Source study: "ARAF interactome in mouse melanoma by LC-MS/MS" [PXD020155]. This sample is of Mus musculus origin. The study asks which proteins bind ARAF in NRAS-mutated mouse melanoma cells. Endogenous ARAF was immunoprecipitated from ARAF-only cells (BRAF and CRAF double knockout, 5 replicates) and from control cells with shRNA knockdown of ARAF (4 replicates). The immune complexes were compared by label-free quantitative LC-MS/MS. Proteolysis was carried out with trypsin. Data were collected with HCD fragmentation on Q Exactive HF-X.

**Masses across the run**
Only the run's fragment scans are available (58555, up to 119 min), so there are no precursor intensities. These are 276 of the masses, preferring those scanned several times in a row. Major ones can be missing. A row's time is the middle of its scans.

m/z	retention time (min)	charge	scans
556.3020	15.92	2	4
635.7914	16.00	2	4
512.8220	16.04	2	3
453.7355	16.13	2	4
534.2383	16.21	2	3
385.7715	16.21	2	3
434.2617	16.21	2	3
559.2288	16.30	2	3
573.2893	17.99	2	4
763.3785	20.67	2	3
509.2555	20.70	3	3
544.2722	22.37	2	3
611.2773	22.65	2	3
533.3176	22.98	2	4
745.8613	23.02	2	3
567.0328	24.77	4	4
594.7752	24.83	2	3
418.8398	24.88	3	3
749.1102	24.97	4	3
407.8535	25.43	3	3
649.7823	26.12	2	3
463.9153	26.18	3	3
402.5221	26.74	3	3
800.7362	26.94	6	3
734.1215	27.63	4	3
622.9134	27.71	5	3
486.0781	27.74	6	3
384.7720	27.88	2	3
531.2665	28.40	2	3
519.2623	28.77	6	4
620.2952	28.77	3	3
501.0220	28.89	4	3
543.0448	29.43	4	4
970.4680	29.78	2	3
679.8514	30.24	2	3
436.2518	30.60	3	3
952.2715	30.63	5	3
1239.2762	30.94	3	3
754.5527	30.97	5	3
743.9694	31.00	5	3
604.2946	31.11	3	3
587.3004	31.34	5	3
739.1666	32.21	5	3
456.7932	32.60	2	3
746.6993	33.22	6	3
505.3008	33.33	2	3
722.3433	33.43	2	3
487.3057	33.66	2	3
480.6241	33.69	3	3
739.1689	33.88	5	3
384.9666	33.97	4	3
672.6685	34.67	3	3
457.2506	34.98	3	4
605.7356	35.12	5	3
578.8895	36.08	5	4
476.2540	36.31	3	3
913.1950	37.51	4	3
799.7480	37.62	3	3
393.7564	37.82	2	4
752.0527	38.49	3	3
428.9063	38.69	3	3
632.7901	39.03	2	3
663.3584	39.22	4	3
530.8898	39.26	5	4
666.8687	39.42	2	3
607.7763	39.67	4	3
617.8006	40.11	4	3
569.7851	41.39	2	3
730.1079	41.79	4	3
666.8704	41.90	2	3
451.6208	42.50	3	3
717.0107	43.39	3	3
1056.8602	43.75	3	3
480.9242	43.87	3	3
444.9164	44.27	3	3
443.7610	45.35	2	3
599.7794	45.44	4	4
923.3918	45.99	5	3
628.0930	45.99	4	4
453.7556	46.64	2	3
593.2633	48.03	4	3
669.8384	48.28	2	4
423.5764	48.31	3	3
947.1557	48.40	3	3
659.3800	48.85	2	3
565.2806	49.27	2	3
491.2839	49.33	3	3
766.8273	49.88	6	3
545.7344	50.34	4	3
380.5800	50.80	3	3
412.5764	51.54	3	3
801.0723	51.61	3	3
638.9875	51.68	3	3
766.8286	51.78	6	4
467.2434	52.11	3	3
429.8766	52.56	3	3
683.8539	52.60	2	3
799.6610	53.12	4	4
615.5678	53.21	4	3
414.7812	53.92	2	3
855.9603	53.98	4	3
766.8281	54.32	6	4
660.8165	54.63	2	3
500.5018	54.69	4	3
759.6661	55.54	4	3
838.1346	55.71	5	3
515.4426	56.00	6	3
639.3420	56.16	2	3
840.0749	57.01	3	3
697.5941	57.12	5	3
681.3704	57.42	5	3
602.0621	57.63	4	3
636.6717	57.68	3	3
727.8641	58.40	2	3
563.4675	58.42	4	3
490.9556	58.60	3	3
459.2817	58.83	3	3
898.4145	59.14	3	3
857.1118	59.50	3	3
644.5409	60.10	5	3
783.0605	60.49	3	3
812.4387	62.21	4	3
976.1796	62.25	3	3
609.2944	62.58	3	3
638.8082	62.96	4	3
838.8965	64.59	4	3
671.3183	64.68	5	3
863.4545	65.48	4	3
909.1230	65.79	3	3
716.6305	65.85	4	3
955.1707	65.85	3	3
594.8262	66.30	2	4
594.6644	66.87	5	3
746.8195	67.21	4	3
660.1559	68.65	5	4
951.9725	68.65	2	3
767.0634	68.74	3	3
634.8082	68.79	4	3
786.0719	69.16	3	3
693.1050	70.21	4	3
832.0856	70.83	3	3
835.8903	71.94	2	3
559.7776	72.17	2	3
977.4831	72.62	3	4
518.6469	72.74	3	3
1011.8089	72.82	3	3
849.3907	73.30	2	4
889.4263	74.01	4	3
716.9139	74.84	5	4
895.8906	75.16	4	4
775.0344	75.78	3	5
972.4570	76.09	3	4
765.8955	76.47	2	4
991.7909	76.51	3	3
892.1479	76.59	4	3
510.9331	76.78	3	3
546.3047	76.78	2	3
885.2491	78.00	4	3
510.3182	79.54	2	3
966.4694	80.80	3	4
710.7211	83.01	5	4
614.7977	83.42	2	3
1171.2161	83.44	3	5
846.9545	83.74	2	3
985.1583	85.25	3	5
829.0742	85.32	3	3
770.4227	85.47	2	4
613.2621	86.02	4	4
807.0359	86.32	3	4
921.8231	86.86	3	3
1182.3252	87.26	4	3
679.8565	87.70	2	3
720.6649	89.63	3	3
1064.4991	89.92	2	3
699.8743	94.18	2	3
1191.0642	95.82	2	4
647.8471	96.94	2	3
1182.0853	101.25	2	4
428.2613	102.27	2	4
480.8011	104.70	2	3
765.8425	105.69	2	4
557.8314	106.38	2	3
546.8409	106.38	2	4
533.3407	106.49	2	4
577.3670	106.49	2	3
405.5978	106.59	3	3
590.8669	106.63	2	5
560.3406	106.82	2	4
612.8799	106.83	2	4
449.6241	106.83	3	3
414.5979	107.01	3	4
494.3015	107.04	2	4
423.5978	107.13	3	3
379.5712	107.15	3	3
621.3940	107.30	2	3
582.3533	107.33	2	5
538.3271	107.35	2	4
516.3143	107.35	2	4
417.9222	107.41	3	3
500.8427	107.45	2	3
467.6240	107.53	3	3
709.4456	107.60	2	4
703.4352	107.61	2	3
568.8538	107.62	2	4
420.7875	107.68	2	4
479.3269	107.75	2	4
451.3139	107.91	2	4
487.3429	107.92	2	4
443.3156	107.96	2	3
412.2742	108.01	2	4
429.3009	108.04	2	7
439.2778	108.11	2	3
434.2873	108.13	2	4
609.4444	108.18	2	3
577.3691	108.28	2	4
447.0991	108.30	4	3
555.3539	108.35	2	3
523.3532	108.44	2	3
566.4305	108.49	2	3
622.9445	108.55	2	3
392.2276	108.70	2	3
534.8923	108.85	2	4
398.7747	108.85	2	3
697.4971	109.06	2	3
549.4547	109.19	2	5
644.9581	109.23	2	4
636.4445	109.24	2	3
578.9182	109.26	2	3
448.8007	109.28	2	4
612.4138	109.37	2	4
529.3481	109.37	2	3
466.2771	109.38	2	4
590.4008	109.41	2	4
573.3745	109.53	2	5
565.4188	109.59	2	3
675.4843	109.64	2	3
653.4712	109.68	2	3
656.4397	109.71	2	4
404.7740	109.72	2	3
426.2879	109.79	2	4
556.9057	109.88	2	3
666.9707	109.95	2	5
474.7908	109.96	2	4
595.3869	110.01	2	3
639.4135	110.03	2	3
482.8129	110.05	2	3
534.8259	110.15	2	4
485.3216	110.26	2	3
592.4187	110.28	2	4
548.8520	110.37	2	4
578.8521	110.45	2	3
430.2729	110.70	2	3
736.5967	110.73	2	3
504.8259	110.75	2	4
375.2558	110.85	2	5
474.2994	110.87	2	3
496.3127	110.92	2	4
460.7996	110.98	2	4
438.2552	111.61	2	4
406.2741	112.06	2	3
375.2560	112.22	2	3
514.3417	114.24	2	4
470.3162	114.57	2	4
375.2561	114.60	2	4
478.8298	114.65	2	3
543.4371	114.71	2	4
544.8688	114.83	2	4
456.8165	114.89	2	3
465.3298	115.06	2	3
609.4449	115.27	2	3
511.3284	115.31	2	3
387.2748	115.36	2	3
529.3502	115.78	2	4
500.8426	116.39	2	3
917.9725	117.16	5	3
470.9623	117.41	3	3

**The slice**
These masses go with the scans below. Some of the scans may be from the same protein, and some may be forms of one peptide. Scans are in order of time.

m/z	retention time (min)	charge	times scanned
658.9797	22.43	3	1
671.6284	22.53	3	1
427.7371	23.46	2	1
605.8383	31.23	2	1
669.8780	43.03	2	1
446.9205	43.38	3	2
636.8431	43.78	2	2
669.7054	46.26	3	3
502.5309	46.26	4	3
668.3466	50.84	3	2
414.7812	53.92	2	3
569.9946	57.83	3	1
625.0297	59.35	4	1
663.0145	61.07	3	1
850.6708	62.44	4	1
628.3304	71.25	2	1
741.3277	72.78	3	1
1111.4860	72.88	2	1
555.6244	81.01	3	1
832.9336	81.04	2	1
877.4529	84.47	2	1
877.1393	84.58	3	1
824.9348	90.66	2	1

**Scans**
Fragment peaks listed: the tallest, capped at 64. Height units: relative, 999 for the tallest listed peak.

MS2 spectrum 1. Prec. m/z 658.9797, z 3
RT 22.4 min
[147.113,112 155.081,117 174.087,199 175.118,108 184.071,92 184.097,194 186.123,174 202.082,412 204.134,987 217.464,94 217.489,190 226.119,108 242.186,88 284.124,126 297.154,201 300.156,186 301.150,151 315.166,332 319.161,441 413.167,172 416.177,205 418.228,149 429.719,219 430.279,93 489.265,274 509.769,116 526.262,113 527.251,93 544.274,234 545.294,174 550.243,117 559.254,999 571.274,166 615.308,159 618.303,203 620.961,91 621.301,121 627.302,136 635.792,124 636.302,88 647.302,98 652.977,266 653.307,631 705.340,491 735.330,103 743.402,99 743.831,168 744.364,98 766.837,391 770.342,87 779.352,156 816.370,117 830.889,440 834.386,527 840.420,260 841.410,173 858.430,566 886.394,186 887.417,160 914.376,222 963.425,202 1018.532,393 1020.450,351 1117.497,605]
Top hit: NSLKGDKDPGEESEAVDGK
Estimated confidence: secure, 99%
Protein: HECT domain E3 ubiquitin protein ligase 4 (Hectd4, E9Q2E4)
Fragment annotation: 147.113 = y1, 155.081 = internal PG, 174.087 = a2, 184.071 = b2-H2O, 186.123 = y2-H2O, 202.082 = b2, 204.134 = y2, 242.186 = internal LK, 284.124 = internal PGE, 297.154 = b3-H2O, 300.156 = internal EAV, 301.150 = y3-H2O, 315.166 = b3, 319.161 = y3, 413.167 = internal PGEE, 416.177 = internal GDKD, 418.228 = y4, 429.719 = b8 2+, 489.265 = y5, 550.243 = y11-H2O 2+, 559.254 = y11 2+, 571.274 = b11 2+, 615.308 = b6, 618.303 = y6, 620.961 = y18 3+, 621.301 = y18 3+ isotope, 635.792 = b12 2+, 652.977 = precursor-H2O 3+, 653.307 = precursor-NH3 3+, 705.340 = y7, 735.330 = b14-NH3 2+, 743.402 = b7, 743.831 = b14 2+, 766.837 = y15 2+, 770.342 = b15-H2O 2+, 779.352 = b15 2+, 816.370 = y8-H2O, 830.889 = y16 2+, 834.386 = y8, 840.420 = b8-H2O, 841.410 = b8-NH3, 858.430 = b8, 886.394 = b17 2+, 887.417 = y17 2+, 963.425 = y9, 1020.450 = y10, 1117.497 = y11

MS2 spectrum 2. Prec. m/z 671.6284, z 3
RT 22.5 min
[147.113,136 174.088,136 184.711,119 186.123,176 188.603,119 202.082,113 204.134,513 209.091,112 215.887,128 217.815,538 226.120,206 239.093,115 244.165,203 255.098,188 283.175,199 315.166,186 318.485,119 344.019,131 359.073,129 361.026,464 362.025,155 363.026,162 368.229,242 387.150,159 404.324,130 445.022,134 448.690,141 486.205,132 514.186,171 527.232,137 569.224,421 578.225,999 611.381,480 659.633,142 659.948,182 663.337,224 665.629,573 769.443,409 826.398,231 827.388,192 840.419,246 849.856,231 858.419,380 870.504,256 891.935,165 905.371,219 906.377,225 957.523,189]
Top hit: NSLKGDKDPGEESEAVDGK and a calcium ion in place of two protons (+37.947 Da), position not fixed by the fragments
Estimated confidence: uncertain, 40%
Protein: HECT domain E3 ubiquitin protein ligase 4 (Hectd4, E9Q2E4), if the peptide is right
Fragment annotation: 147.113 = y1, 174.088 = a2, 186.123 = y2-H2O, 202.082 = b2, 204.134 = y2, 315.166 = b3, 569.224 = y11-H2O 2+, 578.225 = y11 2+, 665.629 = precursor-H2O 3+, 840.419 = b8-H2O, 849.856 = y16 2+, 858.419 = b8, 905.371 = b17 2+

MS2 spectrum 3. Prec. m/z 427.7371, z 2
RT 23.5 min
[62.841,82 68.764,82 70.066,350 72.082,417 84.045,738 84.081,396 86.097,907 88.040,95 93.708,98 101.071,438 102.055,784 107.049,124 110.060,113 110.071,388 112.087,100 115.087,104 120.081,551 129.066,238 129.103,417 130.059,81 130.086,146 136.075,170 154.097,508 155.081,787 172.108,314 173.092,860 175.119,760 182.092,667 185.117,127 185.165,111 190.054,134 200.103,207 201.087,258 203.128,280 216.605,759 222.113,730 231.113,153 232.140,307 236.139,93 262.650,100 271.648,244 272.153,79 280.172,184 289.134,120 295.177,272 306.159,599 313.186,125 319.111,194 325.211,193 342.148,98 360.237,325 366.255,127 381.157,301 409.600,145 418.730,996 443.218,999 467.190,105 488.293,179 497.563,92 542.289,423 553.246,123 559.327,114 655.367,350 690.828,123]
Top hit: QALVHMR
Estimated confidence: secure, 99%
Protein: HECT domain E3 ubiquitin protein ligase 4 (Hectd4, E9Q2E4)
Fragment annotation: 72.082 = imm V, 84.045 = imm Q-NH3, 86.097 = imm L/I, 101.071 = a1, 110.071 = imm H, 112.087 = imm R-NH3, 172.108 = a2, 175.119 = y1, 182.092 = b2-H2O, 200.103 = b2, 271.648 = y4 2+, 289.134 = y2-NH3, 295.177 = b3-H2O, 306.159 = y2, 313.186 = b3, 418.730 = precursor-H2O 2+, 443.218 = y3, 542.289 = y4, 655.367 = y5

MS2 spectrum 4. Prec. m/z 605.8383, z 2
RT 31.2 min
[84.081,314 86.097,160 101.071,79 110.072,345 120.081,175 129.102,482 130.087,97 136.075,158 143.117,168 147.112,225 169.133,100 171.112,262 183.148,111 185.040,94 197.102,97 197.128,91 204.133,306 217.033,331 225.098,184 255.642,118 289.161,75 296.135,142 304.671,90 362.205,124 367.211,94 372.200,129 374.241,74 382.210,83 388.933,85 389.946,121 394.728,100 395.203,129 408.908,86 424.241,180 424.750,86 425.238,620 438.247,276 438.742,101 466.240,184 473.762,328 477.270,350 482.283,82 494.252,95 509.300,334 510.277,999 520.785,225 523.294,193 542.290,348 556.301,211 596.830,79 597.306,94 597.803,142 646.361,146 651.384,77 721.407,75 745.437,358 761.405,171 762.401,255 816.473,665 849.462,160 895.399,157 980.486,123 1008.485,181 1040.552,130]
Top hit: VASHAVRQPVF
Estimated confidence: secure, 99%
Protein: HECT domain E3 ubiquitin protein ligase 4 (Hectd4, E9Q2E4)
Fragment annotation: 101.071 = imm Q, 110.072 = imm H, 120.081 = imm F, 143.117 = a2, 171.112 = b2, 296.135 = internal ASH, 362.205 = y3, 395.203 = b4, 425.238 = b8 2+, 438.247 = a5, 466.240 = b5, 473.762 = b9 2+, 477.270 = y8 2+, 520.785 = y9 2+, 523.294 = b10 2+, 556.301 = y10 2+, 596.830 = precursor-H2O 2+, 646.361 = y5, 721.407 = b7, 745.437 = y6, 816.473 = y7, 849.462 = b8, 1040.552 = y9

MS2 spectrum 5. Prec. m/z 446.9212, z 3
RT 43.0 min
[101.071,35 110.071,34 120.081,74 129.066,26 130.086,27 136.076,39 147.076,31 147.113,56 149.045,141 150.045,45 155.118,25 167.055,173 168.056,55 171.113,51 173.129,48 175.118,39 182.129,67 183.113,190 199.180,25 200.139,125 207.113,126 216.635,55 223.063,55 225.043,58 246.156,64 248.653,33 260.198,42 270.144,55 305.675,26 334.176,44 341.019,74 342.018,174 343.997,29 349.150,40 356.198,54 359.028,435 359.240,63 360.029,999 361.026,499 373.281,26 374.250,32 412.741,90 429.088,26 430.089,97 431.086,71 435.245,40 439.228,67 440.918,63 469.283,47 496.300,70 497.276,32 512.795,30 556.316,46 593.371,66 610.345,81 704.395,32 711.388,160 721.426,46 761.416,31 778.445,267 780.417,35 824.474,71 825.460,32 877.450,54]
Top hit: QVSSLLTNHLAR
Estimated confidence: secure, 99%
Protein: HECT domain E3 ubiquitin protein ligase 4 (Hectd4, E9Q2E4)
Fragment annotation: 101.071 = a1, 110.071 = imm H, 175.118 = y1, 200.139 = a2, 246.156 = y2, 248.653 = y4 2+, 305.675 = y5 2+, 356.198 = y6 2+, 359.240 = y3, 412.741 = y7 2+, 440.918 = precursor-H2O 3+, 469.283 = y8 2+, 496.300 = y4, 497.276 = b5-H2O, 512.795 = y9 2+, 556.316 = y10 2+, 610.345 = y5, 711.388 = y6, 824.474 = y7

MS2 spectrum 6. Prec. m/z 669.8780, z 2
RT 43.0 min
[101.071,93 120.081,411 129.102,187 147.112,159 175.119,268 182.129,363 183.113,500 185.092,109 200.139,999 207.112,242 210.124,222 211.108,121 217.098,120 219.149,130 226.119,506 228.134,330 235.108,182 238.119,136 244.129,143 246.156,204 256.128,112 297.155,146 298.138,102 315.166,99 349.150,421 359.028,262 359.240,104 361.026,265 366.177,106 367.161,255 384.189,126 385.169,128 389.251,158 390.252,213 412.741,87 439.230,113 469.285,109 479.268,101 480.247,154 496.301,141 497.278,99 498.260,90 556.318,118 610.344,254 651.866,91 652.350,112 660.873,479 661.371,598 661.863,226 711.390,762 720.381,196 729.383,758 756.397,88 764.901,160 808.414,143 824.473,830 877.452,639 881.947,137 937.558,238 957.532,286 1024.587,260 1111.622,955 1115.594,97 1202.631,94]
Same neutral mass as scan 5, at another charge and at about the same time. Shared peaks include that scan's y3, y4, y5, y6, y7, y7 2+, y8 2+ and y10 2+.
Top hit: QVSSLLTNHLAR
Estimated confidence: secure, 99%
Protein: HECT domain E3 ubiquitin protein ligase 4 (Hectd4, E9Q2E4)
Fragment annotation: 101.071 = a1, 175.119 = y1, 200.139 = a2, 210.124 = b2-H2O, 211.108 = b2-NH3, 228.134 = b2, 246.156 = y2, 297.155 = b3-H2O, 298.138 = b3-NH3, 315.166 = b3, 359.240 = y3, 384.189 = b4-H2O, 385.169 = b4-NH3, 412.741 = y7 2+, 469.285 = y8 2+, 479.268 = y4-NH3, 496.301 = y4, 498.260 = b5-NH3, 556.318 = y10 2+, 610.344 = y5, 660.873 = precursor-H2O 2+, 661.371 = precursor-NH3 2+, 711.390 = y6, 824.473 = y7, 937.558 = y8, 1024.587 = y9, 1111.622 = y10

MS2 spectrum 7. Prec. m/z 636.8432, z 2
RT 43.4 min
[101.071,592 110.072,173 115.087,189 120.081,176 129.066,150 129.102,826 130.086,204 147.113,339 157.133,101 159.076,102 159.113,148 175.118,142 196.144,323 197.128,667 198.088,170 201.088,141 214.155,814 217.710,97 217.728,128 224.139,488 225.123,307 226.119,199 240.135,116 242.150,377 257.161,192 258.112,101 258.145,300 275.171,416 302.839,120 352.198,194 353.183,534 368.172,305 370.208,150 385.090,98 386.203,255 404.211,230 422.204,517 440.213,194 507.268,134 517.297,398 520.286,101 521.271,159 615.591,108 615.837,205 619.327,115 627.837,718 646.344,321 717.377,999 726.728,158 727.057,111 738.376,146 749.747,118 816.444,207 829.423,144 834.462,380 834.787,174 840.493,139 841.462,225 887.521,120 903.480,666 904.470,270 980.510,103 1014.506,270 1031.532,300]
Top hit: QLQSVAELEQK
Estimated confidence: secure, 99%
Protein: HECT domain E3 ubiquitin protein ligase 4 (Hectd4, E9Q2E4)
Fragment annotation: 101.071 = a1, 129.102 = y1-H2O, 130.086 = y1-NH3, 147.113 = y1, 201.088 = internal AE, 214.155 = a2, 224.139 = b2-H2O, 225.123 = b2-NH3, 242.150 = b2, 257.161 = y2-H2O, 258.145 = y2-NH3, 275.171 = y2, 352.198 = b3-H2O, 353.183 = b3-NH3, 370.208 = b3, 386.203 = y3-H2O, 404.211 = y3, 440.213 = b4-NH3, 507.268 = y9-H2O 2+, 517.297 = y4, 627.837 = precursor-H2O 2+, 646.344 = y5, 717.377 = y6, 738.376 = b7-H2O, 816.444 = y7, 903.480 = y8, 980.510 = b9-H2O, 1014.506 = y9-NH3, 1031.532 = y9

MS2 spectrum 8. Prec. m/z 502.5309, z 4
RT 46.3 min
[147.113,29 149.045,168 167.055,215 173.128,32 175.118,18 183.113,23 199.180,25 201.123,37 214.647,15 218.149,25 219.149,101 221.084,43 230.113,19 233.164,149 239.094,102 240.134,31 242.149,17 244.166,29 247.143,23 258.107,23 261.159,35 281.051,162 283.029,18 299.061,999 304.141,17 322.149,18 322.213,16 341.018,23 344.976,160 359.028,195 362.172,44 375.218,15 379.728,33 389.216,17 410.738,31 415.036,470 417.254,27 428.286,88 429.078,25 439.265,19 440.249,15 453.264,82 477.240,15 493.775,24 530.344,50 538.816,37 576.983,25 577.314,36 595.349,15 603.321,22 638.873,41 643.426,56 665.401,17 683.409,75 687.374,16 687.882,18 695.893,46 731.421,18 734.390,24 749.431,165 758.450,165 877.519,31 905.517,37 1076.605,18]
Top hit: FLQEVNSLAQKPSHPLAK
Estimated confidence: secure, 99%
Protein: HECT domain E3 ubiquitin protein ligase 4 (Hectd4, E9Q2E4)
Fragment annotation: 147.113 = y1, 201.123 = y2-NH3, 214.647 = y4 2+, 218.149 = y2, 233.164 = a2, 261.159 = b2, 375.218 = y7 2+, 389.216 = b3, 428.286 = y4, 439.265 = y8 2+, 538.816 = y10 2+, 595.349 = y11 2+, 638.873 = y12 2+, 687.374 = y13-NH3 2+, 687.882 = y13-NH3 2+ isotope, 695.893 = y13 2+, 731.421 = y7-H2O, 749.431 = y7, 877.519 = y8, 1076.605 = y10

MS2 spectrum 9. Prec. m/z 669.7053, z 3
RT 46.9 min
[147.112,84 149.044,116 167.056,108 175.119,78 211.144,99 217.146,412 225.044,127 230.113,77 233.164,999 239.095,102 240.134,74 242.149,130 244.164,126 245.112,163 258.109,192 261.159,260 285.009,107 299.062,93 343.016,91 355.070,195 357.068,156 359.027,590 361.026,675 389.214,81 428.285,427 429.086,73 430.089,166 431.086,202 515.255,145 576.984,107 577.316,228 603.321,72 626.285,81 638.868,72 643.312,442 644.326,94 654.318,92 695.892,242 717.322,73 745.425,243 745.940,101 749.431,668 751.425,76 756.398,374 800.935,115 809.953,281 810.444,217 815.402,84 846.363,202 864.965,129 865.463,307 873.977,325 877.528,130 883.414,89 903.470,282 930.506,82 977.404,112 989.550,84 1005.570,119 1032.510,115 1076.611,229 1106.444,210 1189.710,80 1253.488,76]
Same neutral mass as scan 8, at another charge. The peaks in common include scan 8's b3, y1, y4, y7, y8, y10, y12 2+ and y13 2+.
Top hit: FLQEVNSLAQKPSHPLAK
Estimated confidence: secure, 99%
Protein: HECT domain E3 ubiquitin protein ligase 4 (Hectd4, E9Q2E4)
Fragment annotation: 147.112 = y1, 233.164 = a2, 261.159 = b2, 389.214 = b3, 428.285 = y4, 603.321 = internal PSHPLA, 638.868 = y12 2+, 695.892 = y13 2+, 745.425 = y14 2+, 749.431 = y7, 800.935 = y15-H2O 2+, 809.953 = y15 2+, 864.965 = y16-H2O 2+, 865.463 = y16-NH3 2+, 873.977 = y16 2+, 877.528 = y8, 930.506 = y17 2+, 1005.570 = y9, 1076.611 = y10, 1189.710 = y11
Likely interfering peptide: KPM[+15.9949]SQEEMEFIQRGGPE, 3+, precursor 670.31. Ions: 245.112 = y2, 515.255 = y5, 643.312 = y6, 717.322 = b6, 756.398 = y7, 846.363 = b7, 903.470 = y8, 977.404 = b8, 1032.510 = y9, 1106.444 = b9

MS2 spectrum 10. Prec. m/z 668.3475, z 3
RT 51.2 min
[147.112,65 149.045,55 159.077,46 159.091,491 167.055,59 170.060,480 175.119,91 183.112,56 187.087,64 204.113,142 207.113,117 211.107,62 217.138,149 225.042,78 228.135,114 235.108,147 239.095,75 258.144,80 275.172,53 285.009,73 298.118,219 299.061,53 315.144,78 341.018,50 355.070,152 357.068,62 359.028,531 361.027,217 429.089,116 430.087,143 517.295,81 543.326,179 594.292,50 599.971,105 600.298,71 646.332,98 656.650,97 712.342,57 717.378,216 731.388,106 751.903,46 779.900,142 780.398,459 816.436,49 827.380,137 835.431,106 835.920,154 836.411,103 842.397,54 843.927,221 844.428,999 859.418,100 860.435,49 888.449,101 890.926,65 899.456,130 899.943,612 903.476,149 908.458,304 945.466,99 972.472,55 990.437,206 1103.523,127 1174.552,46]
Compared with scan 7, the neutral mass is about 730.35 Da heavier. Recurring here: scan 7's y1, y2, y4, y5, y6, y7 and y8.
Top hit: LNAM[+15.9949]ERQLQSVAELEQK
Estimated confidence: secure, 99%
Protein: HECT domain E3 ubiquitin protein ligase 4 (Hectd4, E9Q2E4)
Fragment annotation: 147.112 = y1, 211.107 = b2-NH3, 228.135 = b2, 258.144 = y2-NH3, 275.172 = y2, 517.295 = y4, 594.292 = b10 2+, 646.332 = y5, 717.378 = y6, 816.436 = y7, 842.397 = b7-NH3, 843.927 = y14-H2O 2+, 844.428 = y14-NH3 2+, 859.418 = b7, 888.449 = y15 2+, 903.476 = y8, 945.466 = y16 2+
Likely interfering peptide: YALYDATYETK, 2+, precursor 669.32. Ions: 235.108 = b2, 827.380 = y7, 990.437 = y8, 1103.523 = y9, 1174.552 = y10

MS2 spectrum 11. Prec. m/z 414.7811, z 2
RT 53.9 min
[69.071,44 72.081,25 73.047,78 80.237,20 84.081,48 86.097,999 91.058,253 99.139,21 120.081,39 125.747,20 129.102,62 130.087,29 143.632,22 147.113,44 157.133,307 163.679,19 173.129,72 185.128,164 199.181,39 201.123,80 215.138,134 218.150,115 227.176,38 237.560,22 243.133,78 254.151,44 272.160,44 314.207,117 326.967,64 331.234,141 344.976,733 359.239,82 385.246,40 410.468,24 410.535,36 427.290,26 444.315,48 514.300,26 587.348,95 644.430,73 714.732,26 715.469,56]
Top hit: IASLLLAK
Estimated confidence: secure, 99%
Protein: HECT domain E3 ubiquitin protein ligase 4 (Hectd4, E9Q2E4)
Fragment annotation: 84.081 = imm K-NH3, 86.097 = imm L/I, 129.102 = y1-H2O, 130.087 = y1-NH3, 147.113 = y1, 157.133 = a2, 185.128 = b2, 199.181 = internal LL-CO, 201.123 = y2-NH3, 218.150 = y2, 227.176 = internal LL, 254.151 = b3-H2O, 272.160 = b3, 314.207 = y3-NH3, 331.234 = y3, 385.246 = b4, 427.290 = y4-NH3, 444.315 = y4, 644.430 = y6, 715.469 = y7

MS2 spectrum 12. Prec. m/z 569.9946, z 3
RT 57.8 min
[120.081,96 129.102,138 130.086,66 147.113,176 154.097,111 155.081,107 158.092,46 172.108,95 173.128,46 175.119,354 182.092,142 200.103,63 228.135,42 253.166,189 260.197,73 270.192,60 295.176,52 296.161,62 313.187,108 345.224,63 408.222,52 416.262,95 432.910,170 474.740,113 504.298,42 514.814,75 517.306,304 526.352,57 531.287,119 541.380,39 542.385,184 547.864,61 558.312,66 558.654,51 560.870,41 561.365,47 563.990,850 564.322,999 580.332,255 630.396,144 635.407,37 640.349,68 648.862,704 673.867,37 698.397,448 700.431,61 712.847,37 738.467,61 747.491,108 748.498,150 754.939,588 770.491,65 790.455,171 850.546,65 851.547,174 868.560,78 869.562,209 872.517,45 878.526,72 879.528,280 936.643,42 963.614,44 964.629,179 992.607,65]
Relative to scan 3, the neutral mass is about 853.50 Da heavier. Recurring here: scan 3's b2, b3 and y1. Moved by the same mass, divided by the ion's charge: that scan's y4 2+ to 698.397 (y12 2+ here).
Top hit: QALVHMRELLTAAVR
Estimated confidence: secure, 99%
Protein: HECT domain E3 ubiquitin protein ligase 4 (Hectd4, E9Q2E4)
Fragment annotation: 158.092 = y1-NH3, 172.108 = a2, 175.119 = y1, 182.092 = b2-H2O, 200.103 = b2, 295.176 = b3-H2O, 296.161 = b3-NH3, 313.187 = b3, 345.224 = y3, 416.262 = y4, 474.740 = b8-NH3 2+, 514.814 = y9 2+, 517.306 = y5, 531.287 = b9-NH3 2+, 563.990 = precursor-H2O 3+, 564.322 = precursor-NH3 3+, 580.332 = y10 2+, 630.396 = y6, 640.349 = y11-NH3 2+, 648.862 = y11 2+, 673.867 = b12-NH3 2+, 698.397 = y12 2+, 754.939 = y13 2+, 790.455 = y14 2+, 872.517 = y8

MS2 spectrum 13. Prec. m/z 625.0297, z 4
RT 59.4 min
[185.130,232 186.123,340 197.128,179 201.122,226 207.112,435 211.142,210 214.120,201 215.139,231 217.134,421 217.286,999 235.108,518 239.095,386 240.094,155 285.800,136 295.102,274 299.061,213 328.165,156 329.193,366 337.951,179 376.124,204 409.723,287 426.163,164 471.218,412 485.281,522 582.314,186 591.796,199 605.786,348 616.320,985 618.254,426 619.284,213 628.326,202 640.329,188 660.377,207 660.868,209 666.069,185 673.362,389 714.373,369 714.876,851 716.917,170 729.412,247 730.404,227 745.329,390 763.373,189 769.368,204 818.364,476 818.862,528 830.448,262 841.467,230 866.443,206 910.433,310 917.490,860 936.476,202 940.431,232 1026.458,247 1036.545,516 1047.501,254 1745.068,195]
Top hit: LENNM[+15.9949]PFFYDYHFNENKMK
Estimated confidence: probable, 90%
Protein: HECT domain E3 ubiquitin protein ligase 4 (Hectd4, E9Q2E4)
Fragment annotation: 215.139 = a2, 471.218 = b4, 605.786 = y9 2+, 618.254 = b5, 763.373 = y6, 818.364 = y12 2+, 818.862 = y12 2+ isotope, 940.431 = y14 2+, 1047.501 = y8
Likely interfering peptide: AYVSTLMGVPGR, 2+, precursor 625.83. Ions: 235.108 = b2, 329.193 = y3, 485.281 = y5, 616.320 = y6, 830.448 = y8, 917.490 = y9

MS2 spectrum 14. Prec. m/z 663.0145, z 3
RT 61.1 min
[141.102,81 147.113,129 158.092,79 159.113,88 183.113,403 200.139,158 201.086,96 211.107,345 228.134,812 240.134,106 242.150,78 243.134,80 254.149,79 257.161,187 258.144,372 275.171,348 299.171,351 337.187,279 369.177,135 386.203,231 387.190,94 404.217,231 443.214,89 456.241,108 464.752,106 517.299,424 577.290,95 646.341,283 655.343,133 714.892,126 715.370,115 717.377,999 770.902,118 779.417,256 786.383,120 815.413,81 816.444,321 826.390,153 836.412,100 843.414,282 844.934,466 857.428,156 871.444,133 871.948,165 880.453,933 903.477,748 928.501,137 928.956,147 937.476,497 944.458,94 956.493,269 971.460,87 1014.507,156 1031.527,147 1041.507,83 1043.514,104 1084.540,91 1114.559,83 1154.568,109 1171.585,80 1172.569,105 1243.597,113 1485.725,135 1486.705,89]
Compared with scan 10, the neutral mass is about 16.00 Da lighter. Recurring here: scan 10's b2, y1, y2, y4, y5, y6, y7 and y8. Shifted by that mass, divided by the ion's charge: that scan's b7 to 843.414, y15 2+ to 880.453, y16 2+ to 937.476.
Top hit: LNAMERQLQSVAELEQK
Estimated confidence: secure, 99%
Protein: HECT domain E3 ubiquitin protein ligase 4 (Hectd4, E9Q2E4)
Fragment annotation: 147.113 = y1, 200.139 = a2, 201.086 = internal AE, 211.107 = b2-NH3, 228.134 = b2, 242.150 = internal QL, 243.134 = internal EL, 257.161 = y2-H2O, 258.144 = y2-NH3, 275.171 = y2, 299.171 = b3, 386.203 = y3-H2O, 387.190 = y3-NH3, 404.217 = y3, 443.214 = internal AELE, 517.299 = y4, 577.290 = b10-H2O 2+, 646.341 = y5, 714.892 = y12 2+, 717.377 = y6, 770.902 = y13-NH3 2+, 779.417 = y13 2+, 815.413 = a7, 816.444 = y7, 826.390 = b7-NH3, 843.414 = b7, 844.934 = y14 2+, 871.444 = y15-H2O 2+, 871.948 = y15-NH3 2+, 880.453 = y15 2+, 903.477 = y8, 928.501 = a8, 928.956 = y16-NH3 2+, 937.476 = y16 2+, 956.493 = b8, 1014.507 = y9-NH3, 1031.527 = y9, 1154.568 = b10-NH3, 1171.585 = b10

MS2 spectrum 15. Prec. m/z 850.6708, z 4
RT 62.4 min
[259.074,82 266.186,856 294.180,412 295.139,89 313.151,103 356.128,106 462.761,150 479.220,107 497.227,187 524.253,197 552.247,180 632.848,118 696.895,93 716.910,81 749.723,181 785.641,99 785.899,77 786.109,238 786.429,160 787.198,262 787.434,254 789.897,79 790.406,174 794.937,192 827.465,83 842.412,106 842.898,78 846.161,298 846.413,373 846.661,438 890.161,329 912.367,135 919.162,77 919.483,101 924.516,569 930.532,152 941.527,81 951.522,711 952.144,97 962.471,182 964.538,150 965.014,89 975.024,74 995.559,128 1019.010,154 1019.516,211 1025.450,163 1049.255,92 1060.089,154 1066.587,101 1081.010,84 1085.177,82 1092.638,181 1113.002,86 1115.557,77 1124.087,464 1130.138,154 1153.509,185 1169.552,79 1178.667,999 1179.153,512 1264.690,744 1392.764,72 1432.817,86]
Top hit: EDQSSHEVLQPLLSSSEGRPFRLGTGANMEK
Estimated confidence: uncertain, 60%
Protein: HECT domain E3 ubiquitin protein ligase 4 (Hectd4, E9Q2E4), if the peptide is right
Fragment annotation: 749.723 = y21 3+, 846.161 = precursor-H2O 4+, 846.413 = precursor-NH3 4+, 846.661 = precursor-NH3 4+ isotope, 912.367 = b8, 962.471 = y18 2+, 1019.010 = y19 2+, 1019.516 = y19 2+ isotope, 1025.450 = b9, 1085.177 = b30 3+, 1115.557 = y21-NH3 2+, 1124.087 = y21 2+, 1153.509 = b10

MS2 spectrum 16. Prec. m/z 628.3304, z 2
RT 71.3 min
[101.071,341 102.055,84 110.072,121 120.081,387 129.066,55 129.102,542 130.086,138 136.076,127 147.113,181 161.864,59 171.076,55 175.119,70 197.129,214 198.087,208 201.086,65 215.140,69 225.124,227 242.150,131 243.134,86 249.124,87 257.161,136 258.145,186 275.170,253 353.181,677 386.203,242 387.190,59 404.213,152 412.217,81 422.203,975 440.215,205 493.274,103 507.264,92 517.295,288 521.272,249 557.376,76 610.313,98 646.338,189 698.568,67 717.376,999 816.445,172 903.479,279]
Against scan 7, this peptide measures about 17.03 Da lighter. Shared peaks include that scan's y1, y2, y3, y4, y5, y6, y7 and y8. Moved by the same mass: that scan's b2 to 225.124, b3 to 353.181.
Top hit: [-17.0265]-QLQSVAELEQK
Estimated confidence: secure, 99%
Protein: HECT domain E3 ubiquitin protein ligase 4 (Hectd4, E9Q2E4)
Fragment annotation: 101.071 = imm Q, 102.055 = imm E, 129.102 = y1-H2O, 130.086 = y1-NH3, 147.113 = y1, 197.129 = a2, 201.086 = internal AE, 215.140 = internal EL-CO, 225.124 = b2, 242.150 = internal LQ, 243.134 = internal EL, 257.161 = y2-H2O, 258.145 = y2-NH3, 275.170 = y2, 353.181 = b3, 386.203 = y3-H2O, 387.190 = y3-NH3, 404.213 = y3, 412.217 = a4, 422.203 = b4-H2O, 440.215 = b4, 507.264 = y9-H2O 2+, 517.295 = y4, 521.272 = b5-H2O, 610.313 = b6, 646.338 = y5, 717.376 = y6, 816.445 = y7, 903.479 = y8

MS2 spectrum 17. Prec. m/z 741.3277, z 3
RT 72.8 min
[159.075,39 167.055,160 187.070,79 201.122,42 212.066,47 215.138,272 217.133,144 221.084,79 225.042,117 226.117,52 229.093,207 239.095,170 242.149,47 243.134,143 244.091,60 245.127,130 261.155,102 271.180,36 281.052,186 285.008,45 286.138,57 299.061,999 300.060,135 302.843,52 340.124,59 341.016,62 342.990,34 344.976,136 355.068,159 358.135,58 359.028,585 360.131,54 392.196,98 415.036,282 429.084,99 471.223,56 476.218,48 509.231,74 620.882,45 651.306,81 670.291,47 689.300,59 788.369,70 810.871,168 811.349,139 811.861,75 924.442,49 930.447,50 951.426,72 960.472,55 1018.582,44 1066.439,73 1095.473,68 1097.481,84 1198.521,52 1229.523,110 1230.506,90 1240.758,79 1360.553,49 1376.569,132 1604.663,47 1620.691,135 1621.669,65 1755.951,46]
Top hit: LENNMPFFYDYHFNENK
Estimated confidence: secure, 99%
Protein: HECT domain E3 ubiquitin protein ligase 4 (Hectd4, E9Q2E4)
Fragment annotation: 215.138 = a2, 243.134 = b2, 261.155 = y2, 340.124 = internal ENN-H2O, 358.135 = internal ENN, 360.131 = internal NNM, 392.196 = internal PFF, 471.223 = b4, 476.218 = y7 2+, 651.306 = y5, 788.369 = y6, 810.871 = y12 2+, 951.426 = y7, 1066.439 = y8, 1229.523 = y9, 1376.569 = y10, 1620.691 = y12

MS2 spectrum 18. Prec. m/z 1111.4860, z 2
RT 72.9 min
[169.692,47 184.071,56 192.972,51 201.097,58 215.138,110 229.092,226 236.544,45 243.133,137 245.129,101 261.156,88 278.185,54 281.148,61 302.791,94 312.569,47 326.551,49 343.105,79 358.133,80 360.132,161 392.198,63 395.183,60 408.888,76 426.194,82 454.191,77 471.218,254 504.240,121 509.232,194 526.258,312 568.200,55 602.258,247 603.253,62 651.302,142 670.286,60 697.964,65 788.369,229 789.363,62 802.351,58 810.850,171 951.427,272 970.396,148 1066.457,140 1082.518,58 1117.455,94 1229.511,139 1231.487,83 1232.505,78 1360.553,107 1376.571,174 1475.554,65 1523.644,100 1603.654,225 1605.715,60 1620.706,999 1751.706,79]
The same neutral mass as scan 17, at another charge and at about the same time. The peaks in common include that scan's y2, y5, y6, y7, y8, y9, y10 and y12.
Top hit: LENNMPFFYDYHFNENK
Estimated confidence: secure, 99%
Protein: HECT domain E3 ubiquitin protein ligase 4 (Hectd4, E9Q2E4)
Fragment annotation: 201.097 = internal NN-CO, 215.138 = a2, 229.092 = internal NN, 243.133 = b2, 245.129 = internal PF, 261.156 = y2, 358.133 = internal ENN, 360.132 = internal NNM, 392.198 = internal PFF, 454.191 = b4-NH3, 471.218 = b4, 504.240 = y4, 602.258 = b5, 651.302 = y5, 670.286 = internal PFFYD, 788.369 = y6, 802.351 = y12-NH3 2+, 810.850 = y12 2+, 951.427 = y7, 1066.457 = y8, 1229.511 = y9, 1376.571 = y10, 1523.644 = y11, 1603.654 = y12-NH3, 1620.706 = y12

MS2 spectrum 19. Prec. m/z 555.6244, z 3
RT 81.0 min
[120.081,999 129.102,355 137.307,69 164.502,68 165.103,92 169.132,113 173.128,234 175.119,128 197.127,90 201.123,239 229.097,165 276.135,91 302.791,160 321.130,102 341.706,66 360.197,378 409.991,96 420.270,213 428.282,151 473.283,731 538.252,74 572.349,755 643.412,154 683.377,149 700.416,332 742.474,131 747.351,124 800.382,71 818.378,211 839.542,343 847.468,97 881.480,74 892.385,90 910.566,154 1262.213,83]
Top hit: VATM[+15.9949]AWAAFQVLANR
Estimated confidence: secure, 98%
Protein: HECT domain E3 ubiquitin protein ligase 4 (Hectd4, E9Q2E4)
Fragment annotation: 120.081 = imm F, 175.119 = y1, 276.135 = internal FQ, 360.197 = y3, 473.283 = y4, 572.349 = y5, 683.377 = y6-NH3, 700.416 = y6, 747.351 = b7, 800.382 = b8-H2O, 818.378 = b8, 847.468 = y7

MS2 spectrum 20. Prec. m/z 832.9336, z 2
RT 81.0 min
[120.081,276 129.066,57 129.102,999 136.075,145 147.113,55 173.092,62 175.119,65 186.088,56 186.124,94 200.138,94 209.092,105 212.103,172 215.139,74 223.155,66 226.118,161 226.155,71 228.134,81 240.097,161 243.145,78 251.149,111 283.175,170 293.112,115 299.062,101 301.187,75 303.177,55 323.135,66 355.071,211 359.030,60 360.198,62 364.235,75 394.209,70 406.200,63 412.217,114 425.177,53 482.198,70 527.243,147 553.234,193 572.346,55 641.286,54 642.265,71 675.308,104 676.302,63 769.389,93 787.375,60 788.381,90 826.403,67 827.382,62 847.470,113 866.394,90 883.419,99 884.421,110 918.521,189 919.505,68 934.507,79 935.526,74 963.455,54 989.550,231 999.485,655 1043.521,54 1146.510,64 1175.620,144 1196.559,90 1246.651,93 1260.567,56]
Same neutral mass as scan 19, in a different charge state and at about the same time. The peaks in common include that scan's y1, y3, y5 and y7.
Top hit: VATM[+15.9949]AWAAFQVLANR
Estimated confidence: secure, 99%
Protein: HECT domain E3 ubiquitin protein ligase 4 (Hectd4, E9Q2E4)
Fragment annotation: 120.081 = imm F, 175.119 = y1, 360.198 = y3, 572.346 = y5, 676.302 = b6, 847.470 = y7, 918.521 = y8, 989.550 = y9, 1175.620 = y10, 1246.651 = y11

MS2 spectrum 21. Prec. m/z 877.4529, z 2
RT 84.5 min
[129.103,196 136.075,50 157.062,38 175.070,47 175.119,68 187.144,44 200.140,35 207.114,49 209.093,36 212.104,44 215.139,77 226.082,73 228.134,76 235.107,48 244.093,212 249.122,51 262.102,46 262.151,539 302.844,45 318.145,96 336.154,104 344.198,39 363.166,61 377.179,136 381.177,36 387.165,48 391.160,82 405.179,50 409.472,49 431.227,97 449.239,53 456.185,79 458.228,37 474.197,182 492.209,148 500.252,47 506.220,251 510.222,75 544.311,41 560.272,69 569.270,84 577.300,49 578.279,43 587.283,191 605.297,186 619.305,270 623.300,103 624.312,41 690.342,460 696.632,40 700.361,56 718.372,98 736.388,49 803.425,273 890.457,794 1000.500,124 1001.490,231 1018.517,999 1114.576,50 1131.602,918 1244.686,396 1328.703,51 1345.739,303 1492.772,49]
Top hit: SSSFTLLQSLAIEDSR
Estimated confidence: secure, 99%
Protein: HECT domain E3 ubiquitin protein ligase 4 (Hectd4, E9Q2E4)
Fragment annotation: 157.062 = b2-H2O, 175.070 = b2, 175.119 = y1, 187.144 = internal TL-CO, 207.114 = internal SF-CO, 215.139 = internal TL, 235.107 = internal SF, 244.093 = b3-H2O, 249.122 = internal FT, 262.102 = b3, 262.151 = y2, 318.145 = internal SFT-H2O, 336.154 = internal SFT, 377.179 = y3, 391.160 = b4-H2O, 449.239 = internal SFTL, 492.209 = b5-H2O, 506.220 = y4, 510.222 = b5, 605.297 = b6-H2O, 619.305 = y5, 623.300 = b6, 690.342 = y6, 718.372 = b7-H2O, 736.388 = b7, 803.425 = y7, 890.457 = y8, 1000.500 = y9-H2O, 1001.490 = y9-NH3, 1018.517 = y9, 1114.576 = y10-NH3, 1131.602 = y10, 1244.686 = y11, 1328.703 = y12-NH3, 1345.739 = y12

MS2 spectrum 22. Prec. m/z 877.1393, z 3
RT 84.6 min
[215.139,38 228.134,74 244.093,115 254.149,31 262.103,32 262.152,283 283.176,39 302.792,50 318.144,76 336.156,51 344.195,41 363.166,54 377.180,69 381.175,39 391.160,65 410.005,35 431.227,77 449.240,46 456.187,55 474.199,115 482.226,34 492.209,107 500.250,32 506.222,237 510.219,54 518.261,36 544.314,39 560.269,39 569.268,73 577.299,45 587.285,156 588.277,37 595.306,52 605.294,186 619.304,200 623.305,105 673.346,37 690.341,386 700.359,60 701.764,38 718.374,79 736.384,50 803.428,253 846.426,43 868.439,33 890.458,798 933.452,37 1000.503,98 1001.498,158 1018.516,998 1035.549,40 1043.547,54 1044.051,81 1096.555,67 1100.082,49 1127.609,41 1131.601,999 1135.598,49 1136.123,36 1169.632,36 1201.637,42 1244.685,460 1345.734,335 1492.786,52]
Top hit: RHVTSHRSSSFTLLQSLAIEDSR isolated at M+2
Estimated confidence: probable, 90%
Protein: HECT domain E3 ubiquitin protein ligase 4 (Hectd4, E9Q2E4)
Fragment annotation: 215.139 = internal TL, 244.093 = internal SSS-H2O, 262.103 = internal SSS, 262.152 = y2, 318.144 = internal SFT-H2O, 336.156 = internal SFT, 377.180 = y3, 449.240 = internal SFTL, 506.222 = y4, 619.304 = y5, 690.341 = y6, 700.359 = b6-H2O, 718.374 = b6, 803.428 = y7, 868.439 = y16-H2O 2+, 890.458 = y8, 1000.503 = y9-H2O, 1001.498 = y9-NH3, 1018.516 = y9, 1131.601 = y10, 1244.685 = y11, 1345.734 = y12, 1492.786 = y13

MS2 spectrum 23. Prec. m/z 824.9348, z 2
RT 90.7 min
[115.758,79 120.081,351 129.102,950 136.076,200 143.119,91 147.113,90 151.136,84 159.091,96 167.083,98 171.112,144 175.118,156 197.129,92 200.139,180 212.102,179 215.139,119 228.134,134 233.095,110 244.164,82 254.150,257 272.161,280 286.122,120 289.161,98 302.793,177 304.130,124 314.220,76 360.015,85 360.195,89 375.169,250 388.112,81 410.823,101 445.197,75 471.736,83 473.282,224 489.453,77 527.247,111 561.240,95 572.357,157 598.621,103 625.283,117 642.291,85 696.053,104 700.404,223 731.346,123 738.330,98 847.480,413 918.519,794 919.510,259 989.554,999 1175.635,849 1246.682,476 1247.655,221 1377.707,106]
Against scan 19, this peptide measures about 16.00 Da lighter. The peaks in common include scan 19's y1, y3, y4, y5, y6 and y7. Shifted by that mass: scan 19's b7 to 731.346.
Top hit: VATMAWAAFQVLANR
Estimated confidence: secure, 99%
Protein: HECT domain E3 ubiquitin protein ligase 4 (Hectd4, E9Q2E4)
Fragment annotation: 120.081 = imm F, 143.119 = a2, 159.091 = imm W, 171.112 = b2, 175.118 = y1, 200.139 = internal QV-CO, 228.134 = internal QV, 233.095 = internal TM, 244.164 = a3, 254.150 = b3-H2O, 272.161 = b3, 286.122 = internal ATM-H2O, 289.161 = y2, 304.130 = internal ATM, 360.195 = y3, 375.169 = internal ATMA, 473.282 = y4, 572.357 = y5, 700.404 = y6, 731.346 = b7, 847.480 = y7, 918.519 = y8, 989.554 = y9, 1175.635 = y10, 1246.682 = y11, 1377.707 = y12

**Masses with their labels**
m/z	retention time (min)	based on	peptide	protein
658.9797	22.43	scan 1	NSLKGDKDPGEESEAVDGK	Hectd4
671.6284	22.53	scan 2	NSLKGDKDPGEESEAVDGK plus a calcium ion in place of two protons (+37.947 Da), site not determined (only a guess)	Hectd4, if the peptide is right
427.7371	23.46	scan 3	QALVHMR	Hectd4
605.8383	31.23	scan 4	VASHAVRQPVF	Hectd4
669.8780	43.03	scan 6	QVSSLLTNHLAR	Hectd4
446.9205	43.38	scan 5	QVSSLLTNHLAR	Hectd4
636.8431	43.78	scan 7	QLQSVAELEQK	Hectd4
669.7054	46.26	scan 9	FLQEVNSLAQKPSHPLAK	Hectd4
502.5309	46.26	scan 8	FLQEVNSLAQKPSHPLAK	Hectd4
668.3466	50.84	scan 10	LNAM[+15.9949]ERQLQSVAELEQK	Hectd4
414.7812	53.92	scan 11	IASLLLAK	Hectd4
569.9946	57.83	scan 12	QALVHMRELLTAAVR	Hectd4
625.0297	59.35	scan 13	LENNM[+15.9949]PFFYDYHFNENKMK	Hectd4
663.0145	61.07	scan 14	LNAMERQLQSVAELEQK	Hectd4
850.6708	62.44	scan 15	EDQSSHEVLQPLLSSSEGRPFRLGTGANMEK (uncertain)	Hectd4, if the peptide is right
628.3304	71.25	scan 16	[-17.0265]-QLQSVAELEQK	Hectd4
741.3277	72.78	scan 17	LENNMPFFYDYHFNENK	Hectd4
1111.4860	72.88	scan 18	LENNMPFFYDYHFNENK	Hectd4
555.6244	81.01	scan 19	VATM[+15.9949]AWAAFQVLANR	Hectd4
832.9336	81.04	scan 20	VATM[+15.9949]AWAAFQVLANR	Hectd4
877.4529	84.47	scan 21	SSSFTLLQSLAIEDSR	Hectd4
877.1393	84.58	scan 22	RHVTSHRSSSFTLLQSLAIEDSR isolated at M+2	Hectd4
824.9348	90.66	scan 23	VATMAWAAFQVLANR	Hectd4

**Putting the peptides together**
- Scans 1, 3, 4, 5, 6, 7, 8, 9, 10, 11, 12, 13, 14, 16, 17, 18, 19, 20, 21, 22 and 23: 14 peptides of HECT domain E3 ubiquitin protein ligase 4 (Hectd4, E9Q2E4). These scans cover residues 1374-1390, 1403-1421, 1450-1467, 1515-1525, 1553-1575, 1620-1634, 1742-1756, 1778-1789, 1895-1902 and 1933-1951 of its 4418 residues. Scans 2 and 15 may belong here too.